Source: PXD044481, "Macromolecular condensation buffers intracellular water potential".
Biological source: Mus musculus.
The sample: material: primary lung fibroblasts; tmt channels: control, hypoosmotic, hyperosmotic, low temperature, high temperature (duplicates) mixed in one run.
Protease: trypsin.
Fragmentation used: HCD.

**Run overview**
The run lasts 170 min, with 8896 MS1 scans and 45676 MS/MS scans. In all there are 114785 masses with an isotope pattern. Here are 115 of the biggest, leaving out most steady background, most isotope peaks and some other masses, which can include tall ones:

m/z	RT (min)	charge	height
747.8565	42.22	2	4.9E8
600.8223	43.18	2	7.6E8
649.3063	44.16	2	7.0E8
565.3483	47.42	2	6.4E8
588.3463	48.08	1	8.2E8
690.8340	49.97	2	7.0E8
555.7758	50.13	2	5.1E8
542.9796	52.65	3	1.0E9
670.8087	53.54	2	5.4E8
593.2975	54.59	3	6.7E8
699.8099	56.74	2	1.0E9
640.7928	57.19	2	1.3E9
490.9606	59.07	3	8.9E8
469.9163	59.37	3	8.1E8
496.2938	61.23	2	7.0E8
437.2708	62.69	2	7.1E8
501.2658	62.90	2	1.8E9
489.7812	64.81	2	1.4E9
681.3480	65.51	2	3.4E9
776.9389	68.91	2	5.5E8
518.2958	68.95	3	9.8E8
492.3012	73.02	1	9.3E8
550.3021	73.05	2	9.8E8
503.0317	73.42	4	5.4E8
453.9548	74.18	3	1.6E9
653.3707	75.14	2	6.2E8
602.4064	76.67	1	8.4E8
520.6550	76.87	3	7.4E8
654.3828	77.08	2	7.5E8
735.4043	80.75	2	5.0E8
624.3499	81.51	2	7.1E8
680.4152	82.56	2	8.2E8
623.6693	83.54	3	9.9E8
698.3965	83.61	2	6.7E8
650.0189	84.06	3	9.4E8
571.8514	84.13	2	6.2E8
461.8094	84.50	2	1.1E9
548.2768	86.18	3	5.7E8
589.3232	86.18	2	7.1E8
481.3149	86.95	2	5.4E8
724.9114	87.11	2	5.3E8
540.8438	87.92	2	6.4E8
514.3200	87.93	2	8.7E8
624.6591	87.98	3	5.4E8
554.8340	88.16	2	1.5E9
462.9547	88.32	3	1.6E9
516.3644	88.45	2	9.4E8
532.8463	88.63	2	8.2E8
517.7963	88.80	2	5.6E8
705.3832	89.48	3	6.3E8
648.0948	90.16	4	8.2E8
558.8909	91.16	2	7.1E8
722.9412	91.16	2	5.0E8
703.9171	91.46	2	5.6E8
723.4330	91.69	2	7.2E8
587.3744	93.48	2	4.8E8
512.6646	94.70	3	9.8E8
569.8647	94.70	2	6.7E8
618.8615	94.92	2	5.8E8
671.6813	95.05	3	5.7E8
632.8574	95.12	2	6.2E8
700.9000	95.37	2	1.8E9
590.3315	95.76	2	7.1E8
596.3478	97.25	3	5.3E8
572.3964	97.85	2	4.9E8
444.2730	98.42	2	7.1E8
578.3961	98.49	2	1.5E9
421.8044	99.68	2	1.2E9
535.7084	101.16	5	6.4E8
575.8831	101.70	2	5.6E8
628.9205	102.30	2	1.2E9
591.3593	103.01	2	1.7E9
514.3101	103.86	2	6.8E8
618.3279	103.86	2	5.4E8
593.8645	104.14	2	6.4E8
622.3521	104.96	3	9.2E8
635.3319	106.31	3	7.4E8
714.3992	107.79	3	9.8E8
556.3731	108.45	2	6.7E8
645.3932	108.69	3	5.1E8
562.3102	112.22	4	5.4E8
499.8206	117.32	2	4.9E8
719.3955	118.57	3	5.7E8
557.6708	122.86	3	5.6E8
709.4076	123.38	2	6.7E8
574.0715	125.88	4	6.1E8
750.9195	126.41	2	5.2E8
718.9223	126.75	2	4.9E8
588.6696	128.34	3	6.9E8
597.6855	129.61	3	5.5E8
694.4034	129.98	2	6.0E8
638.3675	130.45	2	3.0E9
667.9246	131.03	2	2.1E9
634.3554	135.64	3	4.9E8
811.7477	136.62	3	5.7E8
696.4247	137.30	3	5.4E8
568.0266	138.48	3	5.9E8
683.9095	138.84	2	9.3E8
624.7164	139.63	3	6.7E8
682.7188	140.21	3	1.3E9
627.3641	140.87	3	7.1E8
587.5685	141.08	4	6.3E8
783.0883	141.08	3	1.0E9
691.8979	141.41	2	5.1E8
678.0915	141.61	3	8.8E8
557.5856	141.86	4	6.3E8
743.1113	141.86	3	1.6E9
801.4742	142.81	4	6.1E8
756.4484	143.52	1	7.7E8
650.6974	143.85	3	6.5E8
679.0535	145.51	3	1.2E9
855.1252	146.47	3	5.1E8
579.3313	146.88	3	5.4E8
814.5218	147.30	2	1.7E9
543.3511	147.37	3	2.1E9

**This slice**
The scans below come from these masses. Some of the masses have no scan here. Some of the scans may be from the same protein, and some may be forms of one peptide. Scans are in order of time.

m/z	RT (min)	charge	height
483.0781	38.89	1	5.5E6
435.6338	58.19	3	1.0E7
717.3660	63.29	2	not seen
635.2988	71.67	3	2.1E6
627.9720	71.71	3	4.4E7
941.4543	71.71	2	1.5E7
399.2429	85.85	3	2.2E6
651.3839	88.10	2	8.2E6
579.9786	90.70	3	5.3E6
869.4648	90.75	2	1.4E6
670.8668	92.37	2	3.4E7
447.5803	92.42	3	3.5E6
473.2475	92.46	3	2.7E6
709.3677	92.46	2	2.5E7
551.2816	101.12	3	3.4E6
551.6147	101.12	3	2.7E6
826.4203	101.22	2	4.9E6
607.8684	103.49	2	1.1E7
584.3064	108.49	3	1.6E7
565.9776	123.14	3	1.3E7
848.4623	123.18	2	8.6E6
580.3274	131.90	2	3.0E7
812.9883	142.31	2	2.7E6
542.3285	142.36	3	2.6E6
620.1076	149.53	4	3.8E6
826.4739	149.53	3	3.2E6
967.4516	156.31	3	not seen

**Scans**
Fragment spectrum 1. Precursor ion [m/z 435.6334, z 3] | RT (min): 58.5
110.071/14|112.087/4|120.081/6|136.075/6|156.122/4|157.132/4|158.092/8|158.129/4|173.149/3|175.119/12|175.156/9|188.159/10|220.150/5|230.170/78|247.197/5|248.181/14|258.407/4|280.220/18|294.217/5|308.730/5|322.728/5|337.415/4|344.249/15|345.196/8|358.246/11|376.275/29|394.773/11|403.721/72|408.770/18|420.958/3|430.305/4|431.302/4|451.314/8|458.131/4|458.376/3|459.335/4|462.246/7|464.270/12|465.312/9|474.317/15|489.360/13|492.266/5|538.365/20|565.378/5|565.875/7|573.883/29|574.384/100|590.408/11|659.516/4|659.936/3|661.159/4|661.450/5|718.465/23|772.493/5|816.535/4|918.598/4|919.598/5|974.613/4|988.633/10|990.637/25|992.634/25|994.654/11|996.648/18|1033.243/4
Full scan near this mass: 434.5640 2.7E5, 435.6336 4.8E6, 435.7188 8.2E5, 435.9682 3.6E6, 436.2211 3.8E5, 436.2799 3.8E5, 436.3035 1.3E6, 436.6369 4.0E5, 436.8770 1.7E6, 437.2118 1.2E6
Annotated peaks: none made
Suggested sequence: no reliable match

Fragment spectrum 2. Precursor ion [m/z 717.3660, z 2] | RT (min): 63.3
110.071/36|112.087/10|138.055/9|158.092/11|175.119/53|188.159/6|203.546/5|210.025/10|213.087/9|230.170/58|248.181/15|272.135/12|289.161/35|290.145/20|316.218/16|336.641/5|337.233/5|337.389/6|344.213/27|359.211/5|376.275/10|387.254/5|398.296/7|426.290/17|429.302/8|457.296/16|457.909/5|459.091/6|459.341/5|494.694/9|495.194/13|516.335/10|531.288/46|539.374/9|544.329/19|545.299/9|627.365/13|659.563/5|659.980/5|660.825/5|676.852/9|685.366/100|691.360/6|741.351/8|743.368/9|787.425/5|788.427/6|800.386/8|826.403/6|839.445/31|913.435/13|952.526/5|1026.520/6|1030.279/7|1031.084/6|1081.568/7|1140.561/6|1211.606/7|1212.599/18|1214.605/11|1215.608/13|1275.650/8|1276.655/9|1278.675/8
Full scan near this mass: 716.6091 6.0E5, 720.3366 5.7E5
Annotated peaks: Imm-R-NH3 (112.087), y1-NH3 (158.092), y1 (175.119), intact tag (230.170), y2-NH3 (272.135), y2 (289.161), a1 (316.218), b1 (344.213), a2 (429.302), b2 (457.296), a3 (516.335), y4 (531.288), b3 (544.329), b4-CH4SO (627.365), precursor-CH4SO^2 (685.366), b4 (691.360), y6 (743.368), y7-CH4SO (826.403), b6-CH4SO (839.445), y8-CH4SO (913.435), b7-CH4SO (952.526), y9-CH4SO (1026.520), b8-CH4SO (1081.568)
Suggested sequence: (+229.16)-NLSM(+15.99)PDLENR
How sure: 99%
Other candidates: none found
Source protein: Beta-2-syntrophin (Sntb2, Q61235)

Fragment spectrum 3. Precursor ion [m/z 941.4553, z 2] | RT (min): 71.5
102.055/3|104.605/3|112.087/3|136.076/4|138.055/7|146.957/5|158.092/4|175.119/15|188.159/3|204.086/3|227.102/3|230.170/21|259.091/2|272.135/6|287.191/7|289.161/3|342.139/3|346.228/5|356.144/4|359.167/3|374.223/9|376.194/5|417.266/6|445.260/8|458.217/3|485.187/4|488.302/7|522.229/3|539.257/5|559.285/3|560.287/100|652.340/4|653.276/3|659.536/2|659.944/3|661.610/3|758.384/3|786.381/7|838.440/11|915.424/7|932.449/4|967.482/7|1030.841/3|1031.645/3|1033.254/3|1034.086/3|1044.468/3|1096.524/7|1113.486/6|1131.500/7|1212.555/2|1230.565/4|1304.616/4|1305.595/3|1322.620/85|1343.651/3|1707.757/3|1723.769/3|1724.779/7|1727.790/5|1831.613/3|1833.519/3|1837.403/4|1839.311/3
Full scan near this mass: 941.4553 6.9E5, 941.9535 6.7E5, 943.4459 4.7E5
Annotated peaks: Imm-E (102.055), Imm-R-NH3 (112.087), Imm-Y (136.076), y1-NH3 (158.092), y1 (175.119), internal PE (227.102), intact tag (230.170), internal EE (259.091), y2-NH3 (272.135), b1 (287.191), y2 (289.161), a2 (346.228), internal PEE (356.144), y3-NH3 (359.167), b2 (374.223), y3 (376.194), a3 (417.266), b3 (445.260), internal PEEE (485.187), y4-NH3 (522.229), y4 (539.257), b4 (560.287), y5 (652.340), a6 (758.384), b6 (786.381), y7 (838.440), b7 (915.424), precursor-H2O^2 (932.449), y8 (967.482), b8 (1044.468), y9 (1096.524), b9-H2O (1113.486), b9 (1131.500), b10-H2O (1212.555), b10 (1230.565), y11-H2O (1304.616), y11-NH3 (1305.595), y11 (1322.620), b11 (1343.651)
Suggested sequence: (+229.16)-GSADPEEESVLYSNR
How sure: 99%
Other candidates: none found
Source protein: Mitochondrial import receptor subunit TOM34 (Tomm34, Q9CYG7)

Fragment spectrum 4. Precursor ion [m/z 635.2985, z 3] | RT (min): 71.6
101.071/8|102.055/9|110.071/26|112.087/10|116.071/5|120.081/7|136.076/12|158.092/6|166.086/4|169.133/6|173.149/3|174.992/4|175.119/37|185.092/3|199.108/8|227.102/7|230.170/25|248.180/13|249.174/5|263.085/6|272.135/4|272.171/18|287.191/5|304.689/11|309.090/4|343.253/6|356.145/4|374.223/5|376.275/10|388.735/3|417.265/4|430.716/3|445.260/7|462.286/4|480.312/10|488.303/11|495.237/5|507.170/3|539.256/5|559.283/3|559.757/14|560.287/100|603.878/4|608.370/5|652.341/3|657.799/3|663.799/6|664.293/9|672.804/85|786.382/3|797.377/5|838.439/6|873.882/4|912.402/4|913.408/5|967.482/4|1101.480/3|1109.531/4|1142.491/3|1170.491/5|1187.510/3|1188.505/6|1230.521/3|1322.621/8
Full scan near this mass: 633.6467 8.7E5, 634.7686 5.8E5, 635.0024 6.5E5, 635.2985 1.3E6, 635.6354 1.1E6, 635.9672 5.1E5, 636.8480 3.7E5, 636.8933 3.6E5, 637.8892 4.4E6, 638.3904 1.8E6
Against scan 3, this peptide measures about 21.98 Da heavier. Recurring here: scan 3's b2, b3, b4, b6, y1, y4, y5 and y7.
Annotated peaks: Imm-E (102.055), Imm-R-NH3 (112.087), Imm-Y (136.076), y1-NH3 (158.092), y1 (175.119), internal PE-CO (199.108), internal PE (227.102), intact tag (230.170), y2-NH3 (272.135), b1 (287.191), internal PEE (356.145), b2 (374.223), a3 (417.265), b3 (445.260), y8^2 (495.237), internal PEEE(+21.98) (507.170), y4 (539.256), y9^2 (559.757), b4 (560.287), y5 (652.341), y11-H2O^2 (663.799), y11-NH3^2 (664.293), y11^2 (672.804), b6 (786.382), y7 (838.439), y9-NH3 (1101.480), y10-NH3 (1230.521)
Suggested sequence: (+229.16)-GSADPEEESVLYSNR + a sodium ion in place of a proton (+21.982 Da) (site open)
How sure: 90%
Other candidates: none found
Source protein: Mitochondrial import receptor subunit TOM34 (Tomm34, Q9CYG7)

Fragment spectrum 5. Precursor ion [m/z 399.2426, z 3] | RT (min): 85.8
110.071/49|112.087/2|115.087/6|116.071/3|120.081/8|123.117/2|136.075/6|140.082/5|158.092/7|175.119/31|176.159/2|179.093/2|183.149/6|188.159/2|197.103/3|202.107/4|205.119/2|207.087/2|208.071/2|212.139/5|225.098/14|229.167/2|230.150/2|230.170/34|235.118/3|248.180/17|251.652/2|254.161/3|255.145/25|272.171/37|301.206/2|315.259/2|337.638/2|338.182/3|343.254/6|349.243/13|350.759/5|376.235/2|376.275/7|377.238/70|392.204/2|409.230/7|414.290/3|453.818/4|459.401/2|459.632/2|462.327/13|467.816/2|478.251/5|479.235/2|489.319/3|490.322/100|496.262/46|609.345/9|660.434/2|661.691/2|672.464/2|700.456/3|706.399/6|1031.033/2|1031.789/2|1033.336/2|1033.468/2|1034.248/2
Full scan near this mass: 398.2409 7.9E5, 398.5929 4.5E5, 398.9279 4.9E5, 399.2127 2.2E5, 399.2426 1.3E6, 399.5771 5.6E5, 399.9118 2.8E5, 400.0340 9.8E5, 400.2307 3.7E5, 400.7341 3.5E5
Annotated peaks: Imm-H (110.071), Imm-R-NH3 (112.087), Imm-F (120.081), y1-NH3 (158.092), y1 (175.119), internal SH-CO (197.103), y3^2 (205.119), internal SH-H2O (207.087), internal SH (225.098), intact tag (230.170), internal HP (235.118), y2-H2O (254.161), y2-NH3 (255.145), y2 (272.171), internal ISH (338.182), a1 (349.243), b1 (377.238), y3-NH3 (392.204), y3 (409.230), a2 (462.327), y4-H2O (478.251), y4-NH3 (479.235), b2 (490.322), y4 (496.262), y5 (609.345), a4 (672.464), b4 (700.456), y6 (706.399)
Suggested sequence: (+229.16)-FLPISHPR
How sure: 99%
Other candidates: none found
Source protein: Protein RRP5 homolog (Pdcd11, Q6NS46)

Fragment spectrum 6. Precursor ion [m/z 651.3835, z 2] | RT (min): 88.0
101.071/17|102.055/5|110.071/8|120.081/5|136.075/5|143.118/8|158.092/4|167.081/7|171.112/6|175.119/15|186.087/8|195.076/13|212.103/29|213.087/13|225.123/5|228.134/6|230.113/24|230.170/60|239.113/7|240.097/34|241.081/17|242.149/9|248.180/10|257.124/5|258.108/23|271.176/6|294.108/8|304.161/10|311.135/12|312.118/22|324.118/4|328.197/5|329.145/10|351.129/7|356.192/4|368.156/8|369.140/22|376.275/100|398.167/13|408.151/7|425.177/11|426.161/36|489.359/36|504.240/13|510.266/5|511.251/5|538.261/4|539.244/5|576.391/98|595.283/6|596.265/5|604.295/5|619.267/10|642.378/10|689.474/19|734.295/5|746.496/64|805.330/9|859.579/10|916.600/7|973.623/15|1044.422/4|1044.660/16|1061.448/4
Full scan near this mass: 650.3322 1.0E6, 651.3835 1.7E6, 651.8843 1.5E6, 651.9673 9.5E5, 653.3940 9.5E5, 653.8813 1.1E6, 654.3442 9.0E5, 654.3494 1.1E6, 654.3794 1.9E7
Annotated peaks: a1 (101.071), Imm-E (102.055), internal GL-CO (143.118), internal GL (171.112), internal AGG (186.087), internal GGL (228.134), a2 (230.113), intact tag (230.170), b2-H2O (240.097), b2-NH3 (241.081), b2 (258.108), b3-H2O (311.135), b3-NH3 (312.118), b3 (329.145), b4-H2O (368.156), b4-NH3 (369.140), y1 (376.275), b5-H2O (425.177), b5-NH3 (426.161), y2 (489.359), b6-H2O (538.261), b6-NH3 (539.244), y3 (576.391), b7-H2O (595.283), b7-NH3 (596.265), precursor-H2O^2 (642.378), y4 (689.474), y5 (746.496), y6 (859.579), y7 (916.600), y8 (973.623), y9 (1044.660)
Suggested sequence: QEAGGLGISIK(+229.16)
How sure: 99%
Other candidates: none found
Source protein: Beta-2-syntrophin (Sntb2, Q61235)

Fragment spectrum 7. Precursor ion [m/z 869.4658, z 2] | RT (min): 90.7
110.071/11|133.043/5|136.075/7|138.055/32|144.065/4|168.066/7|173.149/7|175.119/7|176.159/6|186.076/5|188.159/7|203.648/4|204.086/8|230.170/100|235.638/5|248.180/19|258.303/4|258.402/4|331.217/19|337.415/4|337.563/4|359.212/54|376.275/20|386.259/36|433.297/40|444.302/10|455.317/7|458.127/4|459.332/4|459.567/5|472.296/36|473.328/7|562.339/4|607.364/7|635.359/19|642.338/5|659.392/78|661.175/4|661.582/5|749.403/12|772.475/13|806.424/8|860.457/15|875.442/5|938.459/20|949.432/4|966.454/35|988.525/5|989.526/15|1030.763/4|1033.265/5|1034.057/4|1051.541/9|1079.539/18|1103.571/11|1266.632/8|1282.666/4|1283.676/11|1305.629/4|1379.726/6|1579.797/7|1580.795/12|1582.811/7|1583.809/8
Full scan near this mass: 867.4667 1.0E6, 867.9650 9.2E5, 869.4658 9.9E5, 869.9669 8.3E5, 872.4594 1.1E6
Annotated peaks: Imm-C(cam) (133.043), Imm-Y (136.075), intact tag (230.170), a1 (331.217), b1 (359.212), y1 (376.275), y2 (433.297), a2 (444.302), b2 (472.296), y3 (562.339), a3 (607.364), b3 (635.359), y4 (659.392), b4 (749.403), y5 (772.475), b5 (806.424), precursor-H2O^2 (860.457), a6 (938.459), b6-NH3 (949.432), b6 (966.454), y7 (989.526), a7 (1051.541), b7 (1079.539), y8 (1103.571), y9 (1266.632), b9 (1305.629), y10 (1379.726)
Suggested sequence: (+229.16)-ELYNGC(+57.02)LPEGK(+229.16)
How sure: 99%
Other candidates: none found
Source protein: Protein RRP5 homolog (Pdcd11, Q6NS46)

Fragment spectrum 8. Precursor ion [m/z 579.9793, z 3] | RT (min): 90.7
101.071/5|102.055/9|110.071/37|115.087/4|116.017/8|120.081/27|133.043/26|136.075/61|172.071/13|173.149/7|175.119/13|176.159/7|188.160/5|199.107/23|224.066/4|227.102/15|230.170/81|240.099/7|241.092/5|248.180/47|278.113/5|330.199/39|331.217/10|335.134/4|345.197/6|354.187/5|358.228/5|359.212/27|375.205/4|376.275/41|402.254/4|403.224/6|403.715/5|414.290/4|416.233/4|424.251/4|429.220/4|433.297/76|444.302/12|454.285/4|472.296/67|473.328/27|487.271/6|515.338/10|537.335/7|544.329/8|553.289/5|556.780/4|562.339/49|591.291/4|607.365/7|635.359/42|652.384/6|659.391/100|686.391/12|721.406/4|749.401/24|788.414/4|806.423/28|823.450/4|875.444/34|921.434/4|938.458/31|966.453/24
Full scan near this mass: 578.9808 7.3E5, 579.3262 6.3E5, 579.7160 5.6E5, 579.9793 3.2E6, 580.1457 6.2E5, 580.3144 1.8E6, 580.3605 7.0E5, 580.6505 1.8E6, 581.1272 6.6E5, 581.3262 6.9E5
The same neutral mass as scan 7, at another charge and at about the same time. Recurring here: scan 7's b3, b4, b5, b6, y1, y2, y3 and y4.
Annotated peaks: Imm-E (102.055), Imm-C(cam) (133.043), Imm-Y (136.075), internal NG (172.071), internal PE-CO (199.107), internal PE (227.102), intact tag (230.170), internal YN (278.113), y4^2 (330.199), a1 (331.217), internal YNG (335.134), b1 (359.212), y1 (376.275), y2 (433.297), a2 (444.302), b2-H2O (454.285), b2 (472.296), y3-H2O (544.329), y3 (562.339), a3 (607.365), b3 (635.359), y4 (659.391), a4 (721.406), b4 (749.401), b5-H2O (788.414), b5 (806.423), a6 (938.458), b6 (966.453)
Suggested sequence: (+229.16)-ELYNGC(+57.02)LPEGK(+229.16)
How sure: 99%
Other candidates: none found
Source protein: Protein RRP5 homolog (Pdcd11, Q6NS46)

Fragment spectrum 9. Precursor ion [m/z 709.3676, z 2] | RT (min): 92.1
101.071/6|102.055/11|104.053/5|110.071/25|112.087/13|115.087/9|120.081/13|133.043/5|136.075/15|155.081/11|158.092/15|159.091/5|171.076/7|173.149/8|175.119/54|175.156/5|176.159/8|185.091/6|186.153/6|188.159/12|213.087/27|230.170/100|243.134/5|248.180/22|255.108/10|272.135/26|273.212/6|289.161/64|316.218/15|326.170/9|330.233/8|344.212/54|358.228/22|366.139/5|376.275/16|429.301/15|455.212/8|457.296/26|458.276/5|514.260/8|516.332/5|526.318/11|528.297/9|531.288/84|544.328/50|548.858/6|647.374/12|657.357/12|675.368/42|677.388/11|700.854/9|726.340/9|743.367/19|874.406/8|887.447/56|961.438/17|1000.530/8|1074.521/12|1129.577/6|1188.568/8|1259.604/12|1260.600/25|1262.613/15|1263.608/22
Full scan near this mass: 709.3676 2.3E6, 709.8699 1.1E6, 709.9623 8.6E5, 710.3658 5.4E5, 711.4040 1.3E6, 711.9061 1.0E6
Relative to scan 2, this peptide measures about 16.00 Da lighter. Recurring here: scan 2's b1, b2, b3, y1, y2, y4 and y6. Moved by the same mass: scan 2's b4 to 675.368.
Annotated peaks: Imm-E (102.055), Imm-M (104.053), Imm-R-NH3 (112.087), y1-NH3 (158.092), y1 (175.119), internal PD-CO (185.091), internal PD (213.087), intact tag (230.170), internal LE (243.134), y2-NH3 (272.135), y2 (289.161), a1 (316.218), internal PDL (326.170), b1 (344.212), a2 (429.301), internal PDLE (455.212), b2 (457.296), y4-NH3 (514.260), a3 (516.332), b3-H2O (526.318), y4 (531.288), b3 (544.328), a4 (647.374), b4-H2O (657.357), b4 (675.368), precursor-NH3^2 (700.854), y6-NH3 (726.340), y6 (743.367), y7 (874.406), b6 (887.447), y8 (961.438), b7 (1000.530), y9 (1074.521), b8 (1129.577)
Suggested sequence: (+229.16)-NLSMPDLENR
How sure: 99%
Other candidates: none found
Source protein: Beta-2-syntrophin (Sntb2, Q61235)

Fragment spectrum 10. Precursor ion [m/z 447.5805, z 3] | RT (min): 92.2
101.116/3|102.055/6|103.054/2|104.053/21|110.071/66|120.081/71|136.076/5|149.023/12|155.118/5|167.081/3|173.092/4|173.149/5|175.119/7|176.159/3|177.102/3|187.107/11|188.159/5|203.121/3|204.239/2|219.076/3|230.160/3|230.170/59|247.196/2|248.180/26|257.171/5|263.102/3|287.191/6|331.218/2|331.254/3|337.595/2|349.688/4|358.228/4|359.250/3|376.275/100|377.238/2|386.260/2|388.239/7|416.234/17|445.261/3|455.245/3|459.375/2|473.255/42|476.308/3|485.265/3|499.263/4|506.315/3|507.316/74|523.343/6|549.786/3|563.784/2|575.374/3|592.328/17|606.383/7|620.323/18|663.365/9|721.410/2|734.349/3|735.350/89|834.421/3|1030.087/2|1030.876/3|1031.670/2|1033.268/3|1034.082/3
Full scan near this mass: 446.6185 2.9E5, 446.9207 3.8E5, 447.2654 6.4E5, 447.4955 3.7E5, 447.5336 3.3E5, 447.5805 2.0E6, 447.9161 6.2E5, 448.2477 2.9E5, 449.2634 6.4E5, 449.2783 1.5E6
Annotated peaks: Imm-E (102.055), Imm-M (104.053), Imm-F (120.081), intact tag (230.170), internal FD (263.102), b1 (287.191), y1-NH3 (359.250), y1 (376.275), a2 (388.239), b2 (416.234), a3 (445.261), b3-H2O (455.245), b3 (473.255), y2 (507.316), a4 (592.328), y3 (606.383), b4 (620.323), y4 (721.410), b5 (735.350), b6 (834.421)
Suggested sequence: (+229.16)-GEGFDVMK(+229.16)
How sure: 99%
Other candidates: none found
Source protein: Developmentally-regulated GTP-binding protein 2 (Drg2, Q9QXB9)

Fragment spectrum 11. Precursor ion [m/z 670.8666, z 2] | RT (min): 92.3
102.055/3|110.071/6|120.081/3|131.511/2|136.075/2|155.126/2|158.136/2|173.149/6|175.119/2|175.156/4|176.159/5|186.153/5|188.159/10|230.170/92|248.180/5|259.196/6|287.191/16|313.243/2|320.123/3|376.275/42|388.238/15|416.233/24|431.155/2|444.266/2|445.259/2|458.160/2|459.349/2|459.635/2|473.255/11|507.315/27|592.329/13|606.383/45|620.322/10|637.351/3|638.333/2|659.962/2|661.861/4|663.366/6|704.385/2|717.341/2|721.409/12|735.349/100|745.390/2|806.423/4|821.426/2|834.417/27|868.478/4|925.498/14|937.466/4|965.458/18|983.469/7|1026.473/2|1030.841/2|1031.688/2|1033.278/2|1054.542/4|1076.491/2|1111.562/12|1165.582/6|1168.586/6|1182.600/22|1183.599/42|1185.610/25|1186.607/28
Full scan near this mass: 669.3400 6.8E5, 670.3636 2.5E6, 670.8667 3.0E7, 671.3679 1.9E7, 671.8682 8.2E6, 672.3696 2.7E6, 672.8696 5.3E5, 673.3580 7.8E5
The same neutral mass as scan 10, at another charge and at about the same time. The peaks in common include that scan's b3, b4, b5, b6, y1, y2, y3 and y4.
Annotated peaks: Imm-E (102.055), Imm-F (120.081), intact tag (230.170), a1 (259.196), b1 (287.191), internal GFD (320.123), y1 (376.275), a2 (388.238), b2 (416.233), a3 (445.259), b3 (473.255), y2 (507.315), a4 (592.329), y3 (606.383), b4 (620.322), precursor-H2O^2 (661.861), y4-NH3 (704.385), b5-H2O (717.341), y4 (721.409), b5 (735.349), a6 (806.423), b6 (834.417), y5 (868.478), y6 (925.498), a7 (937.466), b7 (965.458), y7 (1054.542)
Suggested sequence: (+229.16)-GEGFDVMK(+229.16)
How sure: 99%
Other candidates: none found
Source protein: Developmentally-regulated GTP-binding protein 2 (Drg2, Q9QXB9)

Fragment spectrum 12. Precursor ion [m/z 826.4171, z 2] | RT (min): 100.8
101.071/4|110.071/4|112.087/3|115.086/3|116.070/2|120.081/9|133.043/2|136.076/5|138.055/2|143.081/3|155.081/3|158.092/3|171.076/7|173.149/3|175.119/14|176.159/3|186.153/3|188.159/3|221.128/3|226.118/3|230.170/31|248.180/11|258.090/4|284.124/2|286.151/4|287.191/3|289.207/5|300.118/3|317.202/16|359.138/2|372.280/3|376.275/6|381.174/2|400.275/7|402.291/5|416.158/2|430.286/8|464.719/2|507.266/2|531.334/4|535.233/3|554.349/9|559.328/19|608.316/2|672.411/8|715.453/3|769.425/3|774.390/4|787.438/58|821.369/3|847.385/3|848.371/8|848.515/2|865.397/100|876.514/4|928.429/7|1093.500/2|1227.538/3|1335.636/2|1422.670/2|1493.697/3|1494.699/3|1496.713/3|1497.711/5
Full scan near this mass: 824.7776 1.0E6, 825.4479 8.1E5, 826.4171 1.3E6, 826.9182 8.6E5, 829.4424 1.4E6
Annotated peaks: Imm-Q (101.071), Imm-R-NH3 (112.087), Imm-F (120.081), Imm-C(cam) (133.043), y1-NH3 (158.092), y1 (175.119), intact tag (230.170), internal PC(+57.02) (258.090), y2-NH3 (286.151), a1 (289.207), b1 (317.202), internal PC(+57.02)T (359.138), a2 (402.291), internal PC(+57.02)TG (416.158), b2 (430.286), y4 (507.266), a3 (531.334), b3 (559.328), y5 (608.316), b4 (672.411), b5-H2O (769.425), b5 (787.438), y7-H2O (847.385), y7-NH3 (848.371), y7 (865.397), y9 (1093.500), y11 (1335.636)
Suggested sequence: (+229.16)-SLELDPC(+57.02)TGFQR
How sure: 99%
Other candidates: none found
Source protein: Poly(A)-specific ribonuclease PARN (Parn, Q8VDG3)

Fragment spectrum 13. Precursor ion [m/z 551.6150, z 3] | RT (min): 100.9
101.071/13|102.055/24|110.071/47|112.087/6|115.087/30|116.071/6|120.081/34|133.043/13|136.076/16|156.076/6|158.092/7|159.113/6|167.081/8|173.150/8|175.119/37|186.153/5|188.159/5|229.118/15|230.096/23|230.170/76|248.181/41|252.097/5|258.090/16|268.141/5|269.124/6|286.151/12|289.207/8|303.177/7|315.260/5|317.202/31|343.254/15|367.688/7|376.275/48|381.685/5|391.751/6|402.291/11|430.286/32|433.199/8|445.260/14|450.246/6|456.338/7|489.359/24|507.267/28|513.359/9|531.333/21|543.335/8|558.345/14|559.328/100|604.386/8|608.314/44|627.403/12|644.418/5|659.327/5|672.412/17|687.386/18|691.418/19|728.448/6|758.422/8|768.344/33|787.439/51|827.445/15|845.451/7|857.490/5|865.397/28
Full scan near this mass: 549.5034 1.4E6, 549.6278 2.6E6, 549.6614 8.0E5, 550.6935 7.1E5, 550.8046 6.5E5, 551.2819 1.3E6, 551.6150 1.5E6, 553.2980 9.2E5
Annotated peaks: Imm-Q (101.071), Imm-E (102.055), Imm-R-NH3 (112.087), Imm-F (120.081), Imm-C(cam) (133.043), y1-NH3 (158.092), y1 (175.119), internal LD (229.118), internal PC(+57.02)-CO (230.096), intact tag (230.170), internal PC(+57.02) (258.090), y2-NH3 (286.151), a1 (289.207), y2 (303.177), b1 (317.202), a2 (402.291), b2 (430.286), y7^2 (433.199), y3 (450.246), y4 (507.267), a3 (531.333), b3 (559.328), y5 (608.314), a4 (644.418), b4 (672.412), y6 (768.344), b5 (787.439), y7 (865.397)
Suggested sequence: (+229.16)-SLELDPC(+57.02)TGFQR as its M+1 isotope
How sure: 99%
Other candidates: none found
Source protein: Poly(A)-specific ribonuclease PARN (Parn, Q8VDG3)

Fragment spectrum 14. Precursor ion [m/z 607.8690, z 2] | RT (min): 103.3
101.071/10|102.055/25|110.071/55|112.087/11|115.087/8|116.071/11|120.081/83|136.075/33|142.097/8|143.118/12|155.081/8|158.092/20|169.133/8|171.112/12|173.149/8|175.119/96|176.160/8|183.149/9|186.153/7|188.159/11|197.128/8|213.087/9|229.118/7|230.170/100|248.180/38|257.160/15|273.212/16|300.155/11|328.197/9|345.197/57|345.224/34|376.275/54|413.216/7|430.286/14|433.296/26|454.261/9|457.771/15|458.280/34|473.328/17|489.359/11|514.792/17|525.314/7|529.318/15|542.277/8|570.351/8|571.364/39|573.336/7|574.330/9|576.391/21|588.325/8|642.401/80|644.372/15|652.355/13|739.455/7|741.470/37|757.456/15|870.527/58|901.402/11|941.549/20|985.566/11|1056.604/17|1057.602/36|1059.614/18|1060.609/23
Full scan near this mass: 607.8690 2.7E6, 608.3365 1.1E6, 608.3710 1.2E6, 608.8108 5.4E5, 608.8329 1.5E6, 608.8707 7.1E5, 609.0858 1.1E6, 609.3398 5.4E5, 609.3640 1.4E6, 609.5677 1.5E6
Annotated peaks: Imm-E (102.055), Imm-R-NH3 (112.087), y1-NH3 (158.092), y1 (175.119), intact tag (230.170), y2-NH3 (257.160), internal AVE (300.155), y3-NH3 (328.197), b1 (345.197), y3 (345.224), a2 (430.286), b2 (458.280), b3 (571.364), y5 (573.336), b4 (642.401), y6 (644.372), b5 (741.470), y7 (757.456), b7 (941.549)
Suggested sequence: (+229.16)-DLLAVEAVR
How sure: 99%
Other candidates: none found
Source protein: Rho guanine nucleotide exchange factor 40 (Arhgef40, Q3UPH7)

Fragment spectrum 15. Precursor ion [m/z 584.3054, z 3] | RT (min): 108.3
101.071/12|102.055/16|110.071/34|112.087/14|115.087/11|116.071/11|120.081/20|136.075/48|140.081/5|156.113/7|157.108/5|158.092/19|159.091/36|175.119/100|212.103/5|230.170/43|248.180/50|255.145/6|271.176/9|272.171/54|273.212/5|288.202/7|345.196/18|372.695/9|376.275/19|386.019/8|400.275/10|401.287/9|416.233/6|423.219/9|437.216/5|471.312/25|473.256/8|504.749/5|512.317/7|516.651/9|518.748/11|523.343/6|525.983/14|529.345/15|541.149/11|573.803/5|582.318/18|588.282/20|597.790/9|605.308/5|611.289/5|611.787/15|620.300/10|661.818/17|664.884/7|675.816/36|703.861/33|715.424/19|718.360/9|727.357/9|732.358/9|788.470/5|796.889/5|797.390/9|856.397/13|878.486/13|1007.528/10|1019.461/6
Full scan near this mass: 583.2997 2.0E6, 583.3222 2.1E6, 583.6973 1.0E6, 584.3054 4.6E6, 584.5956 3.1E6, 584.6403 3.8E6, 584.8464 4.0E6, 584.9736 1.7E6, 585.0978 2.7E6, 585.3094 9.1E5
Annotated peaks: Imm-Q (101.071), Imm-E (102.055), Imm-R-NH3 (112.087), Imm-Y (136.075), y1-H2O (157.108), y1-NH3 (158.092), Imm-W (159.091), y1 (175.119), intact tag (230.170), y2-NH3 (271.176), y2 (288.202), b1 (345.196), b5^2 (372.695), y3 (401.287), b2 (416.233), b6^2 (437.216), b3 (473.256), y4-NH3 (512.317), b7^2 (518.748), y4 (529.345), y8-NH3^2 (573.803), y8^2 (582.318), b4 (588.282), b8^2 (611.787), b9^2 (675.816), y11^2 (703.861), y5 (715.424), b5-NH3 (727.357), b10^2 (732.358), b6-NH3 (856.397), y6 (878.486), y7 (1007.528), b7-NH3 (1019.461)
Suggested sequence: (+229.16)-DAGDREYWQLLR
How sure: 99%
Other candidates: none found
Source protein: Transcobalamin-2 (Tcn2, O88968)

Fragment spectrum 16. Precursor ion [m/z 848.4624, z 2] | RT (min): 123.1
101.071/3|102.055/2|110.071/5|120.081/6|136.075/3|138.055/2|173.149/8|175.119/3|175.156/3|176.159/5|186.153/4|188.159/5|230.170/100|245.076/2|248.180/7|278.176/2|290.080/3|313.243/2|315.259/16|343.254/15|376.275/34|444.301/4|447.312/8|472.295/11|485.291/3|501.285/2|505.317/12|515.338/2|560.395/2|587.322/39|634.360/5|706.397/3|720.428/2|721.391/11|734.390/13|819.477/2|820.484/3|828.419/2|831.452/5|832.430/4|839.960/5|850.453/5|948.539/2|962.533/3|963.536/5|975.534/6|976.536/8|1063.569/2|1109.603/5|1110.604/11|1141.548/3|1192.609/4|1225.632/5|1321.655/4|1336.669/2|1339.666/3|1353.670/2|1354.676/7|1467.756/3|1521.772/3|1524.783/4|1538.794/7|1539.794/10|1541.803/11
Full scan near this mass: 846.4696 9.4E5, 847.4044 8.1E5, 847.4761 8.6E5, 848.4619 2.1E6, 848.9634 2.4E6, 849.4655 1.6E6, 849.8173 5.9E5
Annotated peaks: Imm-Q (101.071), Imm-E (102.055), Imm-F (120.081), intact tag (230.170), internal ED (245.076), a1 (315.259), b1 (343.254), y1 (376.275), a2 (444.301), b2 (472.295), y2 (505.317), b3 (587.322), y3 (634.360), a4 (706.397), y4 (721.391), b4 (734.390), y5-NH3 (832.430), y6 (962.533), b6 (975.534), y7 (1109.603), y9 (1353.670)
Suggested sequence: (+229.16)-IEDFLQSEEK(+229.16)
How sure: 99%
Other candidates: none found
Source protein: Poly(A)-specific ribonuclease PARN (Parn, Q8VDG3)

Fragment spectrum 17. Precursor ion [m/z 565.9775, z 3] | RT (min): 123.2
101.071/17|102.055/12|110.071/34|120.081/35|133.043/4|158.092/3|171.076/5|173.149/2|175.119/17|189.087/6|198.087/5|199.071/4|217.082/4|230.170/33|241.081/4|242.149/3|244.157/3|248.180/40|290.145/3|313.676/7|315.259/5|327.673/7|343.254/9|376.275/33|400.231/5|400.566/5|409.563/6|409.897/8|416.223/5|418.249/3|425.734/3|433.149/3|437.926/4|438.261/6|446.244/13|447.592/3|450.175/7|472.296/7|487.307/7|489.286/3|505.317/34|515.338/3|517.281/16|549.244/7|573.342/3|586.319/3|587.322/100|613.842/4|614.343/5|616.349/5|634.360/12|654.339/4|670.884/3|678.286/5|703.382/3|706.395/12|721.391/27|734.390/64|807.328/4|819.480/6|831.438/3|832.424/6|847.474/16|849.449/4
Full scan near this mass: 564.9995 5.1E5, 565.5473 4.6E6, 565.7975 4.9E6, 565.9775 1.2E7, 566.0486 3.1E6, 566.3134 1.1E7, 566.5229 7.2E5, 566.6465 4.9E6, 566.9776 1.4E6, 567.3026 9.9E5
The same neutral mass as scan 16, in a different charge state and at about the same time. Shared peaks include that scan's b1, b2, b3, b4, y1, y2, y3 and y4.
Annotated peaks: Imm-Q (101.071), Imm-E (102.055), Imm-F (120.081), internal SE-CO (189.087), internal SE-H2O (199.071), internal SE (217.082), intact tag (230.170), internal LQ (242.149), y2-H2O^2 (244.157), a1 (315.259), b1 (343.254), y1 (376.275), y5-H2O^2 (416.223), b2 (472.296), y2-H2O (487.307), y2 (505.317), b3 (587.322), y3-H2O (616.349), y3 (634.360), y4-H2O (703.382), a4 (706.395), y4 (721.391), b4 (734.390), a5 (819.480), y5-H2O (831.438), y5-NH3 (832.424), b5 (847.474), y5 (849.449)
Suggested sequence: (+229.16)-IEDFLQSEEK(+229.16)
How sure: 99%
Other candidates: none found
Source protein: Poly(A)-specific ribonuclease PARN (Parn, Q8VDG3)

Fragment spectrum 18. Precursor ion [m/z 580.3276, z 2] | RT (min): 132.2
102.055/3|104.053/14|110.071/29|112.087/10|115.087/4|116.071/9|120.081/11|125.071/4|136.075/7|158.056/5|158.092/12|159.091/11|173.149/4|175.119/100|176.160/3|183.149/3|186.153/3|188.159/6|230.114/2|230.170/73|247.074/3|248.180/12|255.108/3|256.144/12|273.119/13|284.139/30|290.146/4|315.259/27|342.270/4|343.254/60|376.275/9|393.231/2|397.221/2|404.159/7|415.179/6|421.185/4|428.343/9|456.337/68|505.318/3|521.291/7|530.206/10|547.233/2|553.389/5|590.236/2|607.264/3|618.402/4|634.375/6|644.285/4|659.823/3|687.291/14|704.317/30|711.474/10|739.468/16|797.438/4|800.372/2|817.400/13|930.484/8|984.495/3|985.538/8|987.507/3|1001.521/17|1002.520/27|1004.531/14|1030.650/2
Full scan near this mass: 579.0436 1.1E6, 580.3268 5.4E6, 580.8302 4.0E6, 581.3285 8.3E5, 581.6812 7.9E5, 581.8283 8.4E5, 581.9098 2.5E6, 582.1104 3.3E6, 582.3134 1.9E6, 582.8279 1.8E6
Annotated peaks: Imm-M (104.053), Imm-R-NH3 (112.087), y1-NH3 (158.092), Imm-W (159.091), y1 (175.119), intact tag (230.170), internal MD (247.074), internal PW-CO (256.144), y2-NH3 (273.119), internal PW (284.139), y2 (290.146), a1 (315.259), b1 (343.254), internal LPW (397.221), y3-NH3 (404.159), internal PWM (415.179), y3 (421.185), a2 (428.343), b2 (456.337), internal PWMD (530.206), b3 (553.389), y4-NH3 (590.236), y4 (607.264), y5-NH3 (687.291), y5 (704.317), a4 (711.474), b4 (739.468), y6-NH3 (800.372), y6 (817.400), b6 (985.538)
Suggested sequence: (+229.16)-LLPWMDR
How sure: 99%
Other candidates: none found
Source protein: Transcobalamin-2 (Tcn2, O88968)

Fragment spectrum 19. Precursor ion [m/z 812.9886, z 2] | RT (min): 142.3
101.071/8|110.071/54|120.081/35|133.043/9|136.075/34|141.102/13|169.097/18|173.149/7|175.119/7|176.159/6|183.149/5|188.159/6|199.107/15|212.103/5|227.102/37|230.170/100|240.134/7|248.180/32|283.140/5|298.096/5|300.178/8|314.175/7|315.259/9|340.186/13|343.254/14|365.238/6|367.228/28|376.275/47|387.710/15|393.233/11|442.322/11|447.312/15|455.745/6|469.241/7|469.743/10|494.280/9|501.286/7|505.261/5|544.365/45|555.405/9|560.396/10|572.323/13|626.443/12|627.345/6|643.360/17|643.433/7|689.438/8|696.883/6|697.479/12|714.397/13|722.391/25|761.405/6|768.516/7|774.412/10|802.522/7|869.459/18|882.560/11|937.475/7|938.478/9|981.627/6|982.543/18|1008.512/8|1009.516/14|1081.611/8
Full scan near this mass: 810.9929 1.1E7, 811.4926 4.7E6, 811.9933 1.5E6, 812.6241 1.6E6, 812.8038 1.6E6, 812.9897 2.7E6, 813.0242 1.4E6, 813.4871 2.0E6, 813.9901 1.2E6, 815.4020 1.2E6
Annotated peaks: Imm-F (120.081), Imm-Y (136.075), intact tag (230.170), a1 (365.238), y1 (376.275), b1 (393.233), y2 (447.312), b2 (494.280), y3 (544.365), y4 (643.433), b4 (722.391), b5 (869.459), b6 (982.543), b7 (1081.611)
Suggested sequence: (+229.16)-YTLDFLVPAK(+229.16)
How sure: 99%
Other candidates: none found
Source protein: Rho guanine nucleotide exchange factor 40 (Arhgef40, Q3UPH7)

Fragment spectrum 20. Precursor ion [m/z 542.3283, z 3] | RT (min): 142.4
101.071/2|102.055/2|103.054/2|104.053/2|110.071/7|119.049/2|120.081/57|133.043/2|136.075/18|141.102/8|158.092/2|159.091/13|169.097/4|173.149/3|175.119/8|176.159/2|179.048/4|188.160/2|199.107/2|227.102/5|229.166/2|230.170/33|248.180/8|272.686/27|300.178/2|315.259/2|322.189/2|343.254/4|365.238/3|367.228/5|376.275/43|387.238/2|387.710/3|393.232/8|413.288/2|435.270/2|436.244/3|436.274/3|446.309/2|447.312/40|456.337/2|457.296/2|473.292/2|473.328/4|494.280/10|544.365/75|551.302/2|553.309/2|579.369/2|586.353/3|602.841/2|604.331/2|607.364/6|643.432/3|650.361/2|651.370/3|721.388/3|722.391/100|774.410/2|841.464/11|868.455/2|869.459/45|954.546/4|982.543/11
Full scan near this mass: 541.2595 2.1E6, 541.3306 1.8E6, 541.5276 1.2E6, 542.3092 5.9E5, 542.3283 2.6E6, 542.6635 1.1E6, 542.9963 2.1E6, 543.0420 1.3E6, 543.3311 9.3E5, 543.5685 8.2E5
The same neutral mass as scan 19, in a different charge state and at about the same time. Shared peaks include that scan's b2, b4, b5, b6, y1, y2, y3 and y4.
Annotated peaks: Imm-F (120.081), Imm-Y (136.075), internal PA-CO (141.102), internal PA (169.097), intact tag (230.170), y3^2 (272.686), a1 (365.238), y1 (376.275), b1 (393.232), y2 (447.312), b2 (494.280), y3 (544.365), a3 (579.369), b3 (607.364), y4 (643.432), b4 (722.391), a5 (841.464), b5 (869.459), a6 (954.546), b6 (982.543)
Suggested sequence: (+229.16)-YTLDFLVPAK(+229.16)
How sure: 99%
Other candidates: none found
Source protein: Rho guanine nucleotide exchange factor 40 (Arhgef40, Q3UPH7)

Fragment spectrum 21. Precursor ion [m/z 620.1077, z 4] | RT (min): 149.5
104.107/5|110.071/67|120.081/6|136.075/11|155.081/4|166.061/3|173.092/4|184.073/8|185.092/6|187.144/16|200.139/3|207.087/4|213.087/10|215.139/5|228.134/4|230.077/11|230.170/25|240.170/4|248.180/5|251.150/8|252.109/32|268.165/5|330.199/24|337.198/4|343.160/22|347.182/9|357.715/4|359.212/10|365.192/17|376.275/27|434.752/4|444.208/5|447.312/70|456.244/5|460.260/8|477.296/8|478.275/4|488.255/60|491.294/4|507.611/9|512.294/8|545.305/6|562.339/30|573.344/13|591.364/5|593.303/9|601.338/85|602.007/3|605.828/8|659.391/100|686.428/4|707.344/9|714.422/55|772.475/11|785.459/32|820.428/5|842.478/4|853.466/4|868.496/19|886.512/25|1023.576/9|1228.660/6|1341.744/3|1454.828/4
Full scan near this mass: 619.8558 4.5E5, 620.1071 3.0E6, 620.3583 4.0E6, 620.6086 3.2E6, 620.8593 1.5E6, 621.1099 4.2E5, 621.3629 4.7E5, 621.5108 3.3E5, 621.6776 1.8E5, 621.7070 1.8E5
Annotated peaks: Imm-H (110.071), internal AT-H2O (155.081), internal AT (173.092), internal PD-CO (185.092), internal TL-CO (187.144), internal LN-CO (200.139), internal PD (213.087), internal TL (215.139), internal LN (228.134), internal ND (230.077), intact tag (230.170), internal IH (251.150), internal HN (252.109), y4^2 (330.199), internal LND (343.160), b1 (359.212), internal IHN (365.192), y1 (376.275), internal TLND (444.208), y2 (447.312), internal LNDL (456.244), a2 (460.260), internal LIHN (478.275), b2 (488.255), y7^2 (512.294), y3 (562.339), a3 (573.344), b3 (601.338), y4 (659.391), a4 (686.428), b4 (714.422), y5 (772.475), b5 (785.459), b13^2 (853.466), b6-H2O (868.496), b6 (886.512), y7 (1023.576), b9 (1228.660), b10 (1341.744), b11 (1454.828)
Suggested sequence: (+229.16)-EEILATLNDLIHNIPDAK(+229.16)
How sure: 98%
Other candidates: none found
Source protein: Cytoskeleton-associated protein 2 (Ckap2, Q3V1H1)

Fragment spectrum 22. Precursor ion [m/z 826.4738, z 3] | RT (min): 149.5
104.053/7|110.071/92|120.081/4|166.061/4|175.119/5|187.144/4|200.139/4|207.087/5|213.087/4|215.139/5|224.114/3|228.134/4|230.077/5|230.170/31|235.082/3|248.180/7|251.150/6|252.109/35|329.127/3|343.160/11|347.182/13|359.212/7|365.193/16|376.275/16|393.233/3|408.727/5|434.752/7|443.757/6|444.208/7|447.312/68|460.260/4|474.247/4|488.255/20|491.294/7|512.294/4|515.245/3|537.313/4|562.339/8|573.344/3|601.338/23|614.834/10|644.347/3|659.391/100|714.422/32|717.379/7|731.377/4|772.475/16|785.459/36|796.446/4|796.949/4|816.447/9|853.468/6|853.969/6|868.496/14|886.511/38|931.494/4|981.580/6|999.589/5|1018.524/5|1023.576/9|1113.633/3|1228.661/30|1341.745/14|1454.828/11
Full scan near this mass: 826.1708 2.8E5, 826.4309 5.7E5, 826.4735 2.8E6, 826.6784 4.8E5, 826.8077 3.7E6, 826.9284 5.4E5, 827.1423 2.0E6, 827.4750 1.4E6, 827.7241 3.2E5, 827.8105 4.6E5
Same neutral mass as scan 21, at another charge and at about the same time. Shared peaks include that scan's b13^2, y1, y2, y3, y4, y5, y7 and y7^2.
Annotated peaks: Imm-H (110.071), internal TL-CO (187.144), internal LN-CO (200.139), internal PD (213.087), internal TL (215.139), internal HN-CO (224.114), internal LN (228.134), internal ND (230.077), intact tag (230.170), internal IH (251.150), internal HN (252.109), internal LND (343.160), b1 (359.212), internal IHN (365.193), y1 (376.275), internal TLND (444.208), y2 (447.312), a2 (460.260), b2 (488.255), y7^2 (512.294), y3 (562.339), a3 (573.344), b3 (601.338), y4 (659.391), b4 (714.422), y5 (772.475), b5 (785.459), b12^2 (796.446), b12^2 M+1 (796.949), b13^2 (853.468), b13^2 M+1 (853.969), b6-H2O (868.496), b6 (886.511), b7-H2O (981.580), b7 (999.589), y7 (1023.576), b8 (1113.633), b9 (1228.661), b10 (1341.745), b11 (1454.828)
Suggested sequence: (+229.16)-EEILATLNDLIHNIPDAK(+229.16)
How sure: 99%
Other candidates: none found
Source protein: Cytoskeleton-associated protein 2 (Ckap2, Q3V1H1)

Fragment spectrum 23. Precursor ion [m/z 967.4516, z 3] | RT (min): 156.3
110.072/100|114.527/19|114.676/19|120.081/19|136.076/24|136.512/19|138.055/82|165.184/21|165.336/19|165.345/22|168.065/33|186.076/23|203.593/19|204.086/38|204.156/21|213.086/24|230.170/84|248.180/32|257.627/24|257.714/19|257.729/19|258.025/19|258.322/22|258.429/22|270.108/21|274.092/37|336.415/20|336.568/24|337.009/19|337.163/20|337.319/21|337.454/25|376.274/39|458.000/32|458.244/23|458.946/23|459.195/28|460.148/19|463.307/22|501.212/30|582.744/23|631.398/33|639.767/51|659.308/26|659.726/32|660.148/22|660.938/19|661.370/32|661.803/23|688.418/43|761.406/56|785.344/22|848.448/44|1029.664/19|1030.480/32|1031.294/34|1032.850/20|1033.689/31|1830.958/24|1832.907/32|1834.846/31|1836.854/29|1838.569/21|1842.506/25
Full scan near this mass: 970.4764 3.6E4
Annotated peaks: none made
Suggested sequence: no peptide assigned

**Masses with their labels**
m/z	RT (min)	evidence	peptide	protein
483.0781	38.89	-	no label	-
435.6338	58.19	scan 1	no label	-
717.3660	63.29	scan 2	(+229.16)-NLSM(+15.99)PDLENR	Sntb2
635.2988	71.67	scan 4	(+229.16)-GSADPEEESVLYSNR, carrying a sodium ion in place of a proton (+21.982 Da) at an undetermined site	Tomm34
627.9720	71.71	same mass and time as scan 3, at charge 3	(+229.16)-GSADPEEESVLYSNR	Tomm34
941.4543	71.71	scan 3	(+229.16)-GSADPEEESVLYSNR	Tomm34
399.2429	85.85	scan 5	(+229.16)-FLPISHPR	Pdcd11
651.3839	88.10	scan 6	QEAGGLGISIK(+229.16)	Sntb2
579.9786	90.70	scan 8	(+229.16)-ELYNGC(+57.02)LPEGK(+229.16)	Pdcd11
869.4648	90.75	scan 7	(+229.16)-ELYNGC(+57.02)LPEGK(+229.16)	Pdcd11
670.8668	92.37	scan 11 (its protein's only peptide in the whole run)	(+229.16)-GEGFDVMK(+229.16)	Drg2 (rests on one peptide)
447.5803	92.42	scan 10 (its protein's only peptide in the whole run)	(+229.16)-GEGFDVMK(+229.16)	Drg2 (rests on one peptide)
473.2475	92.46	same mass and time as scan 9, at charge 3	(+229.16)-NLSMPDLENR	Sntb2
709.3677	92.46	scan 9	(+229.16)-NLSMPDLENR	Sntb2
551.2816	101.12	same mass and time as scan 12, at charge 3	(+229.16)-SLELDPC(+57.02)TGFQR	Parn
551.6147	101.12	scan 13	(+229.16)-SLELDPC(+57.02)TGFQR as its M+1 isotope	Parn
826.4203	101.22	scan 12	(+229.16)-SLELDPC(+57.02)TGFQR	Parn
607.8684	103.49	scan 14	(+229.16)-DLLAVEAVR	Arhgef40
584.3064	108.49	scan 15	(+229.16)-DAGDREYWQLLR	Tcn2
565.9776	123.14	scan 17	(+229.16)-IEDFLQSEEK(+229.16)	Parn
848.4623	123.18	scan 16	(+229.16)-IEDFLQSEEK(+229.16)	Parn
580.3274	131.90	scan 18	(+229.16)-LLPWMDR	Tcn2
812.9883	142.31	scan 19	(+229.16)-YTLDFLVPAK(+229.16)	Arhgef40
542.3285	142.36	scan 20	(+229.16)-YTLDFLVPAK(+229.16)	Arhgef40
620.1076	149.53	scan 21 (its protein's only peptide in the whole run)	(+229.16)-EEILATLNDLIHNIPDAK(+229.16)	Ckap2 (rests on one peptide)
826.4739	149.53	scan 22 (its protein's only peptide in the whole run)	(+229.16)-EEILATLNDLIHNIPDAK(+229.16)	Ckap2 (rests on one peptide)
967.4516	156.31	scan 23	no label	-

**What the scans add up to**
- Scans 2, 6 and 9: 2 peptides of Beta-2-syntrophin (Sntb2, Q61235). These scans cover residues 101-111 and 236-245 of its 520 residues.
- Scans 5, 7 and 8: 2 peptides of Protein RRP5 homolog (Pdcd11, Q6NS46). These scans cover residues 1114-1121 and 1376-1386 of its 1862 residues.
- Scans 12, 13, 16 and 17: 2 peptides of Poly(A)-specific ribonuclease PARN (Parn, Q8VDG3). These scans cover residues 181-190 and 192-203 of its 624 residues.
- Scans 14, 19 and 20: 2 peptides of Rho guanine nucleotide exchange factor 40 (Arhgef40, Q3UPH7). These scans cover residues 47-56 and 1250-1258 of its 1517 residues.
- Scans 15 and 18: 2 peptides of Transcobalamin-2 (Tcn2, O88968). These scans cover residues 38-44 and 391-402 of its 430 residues.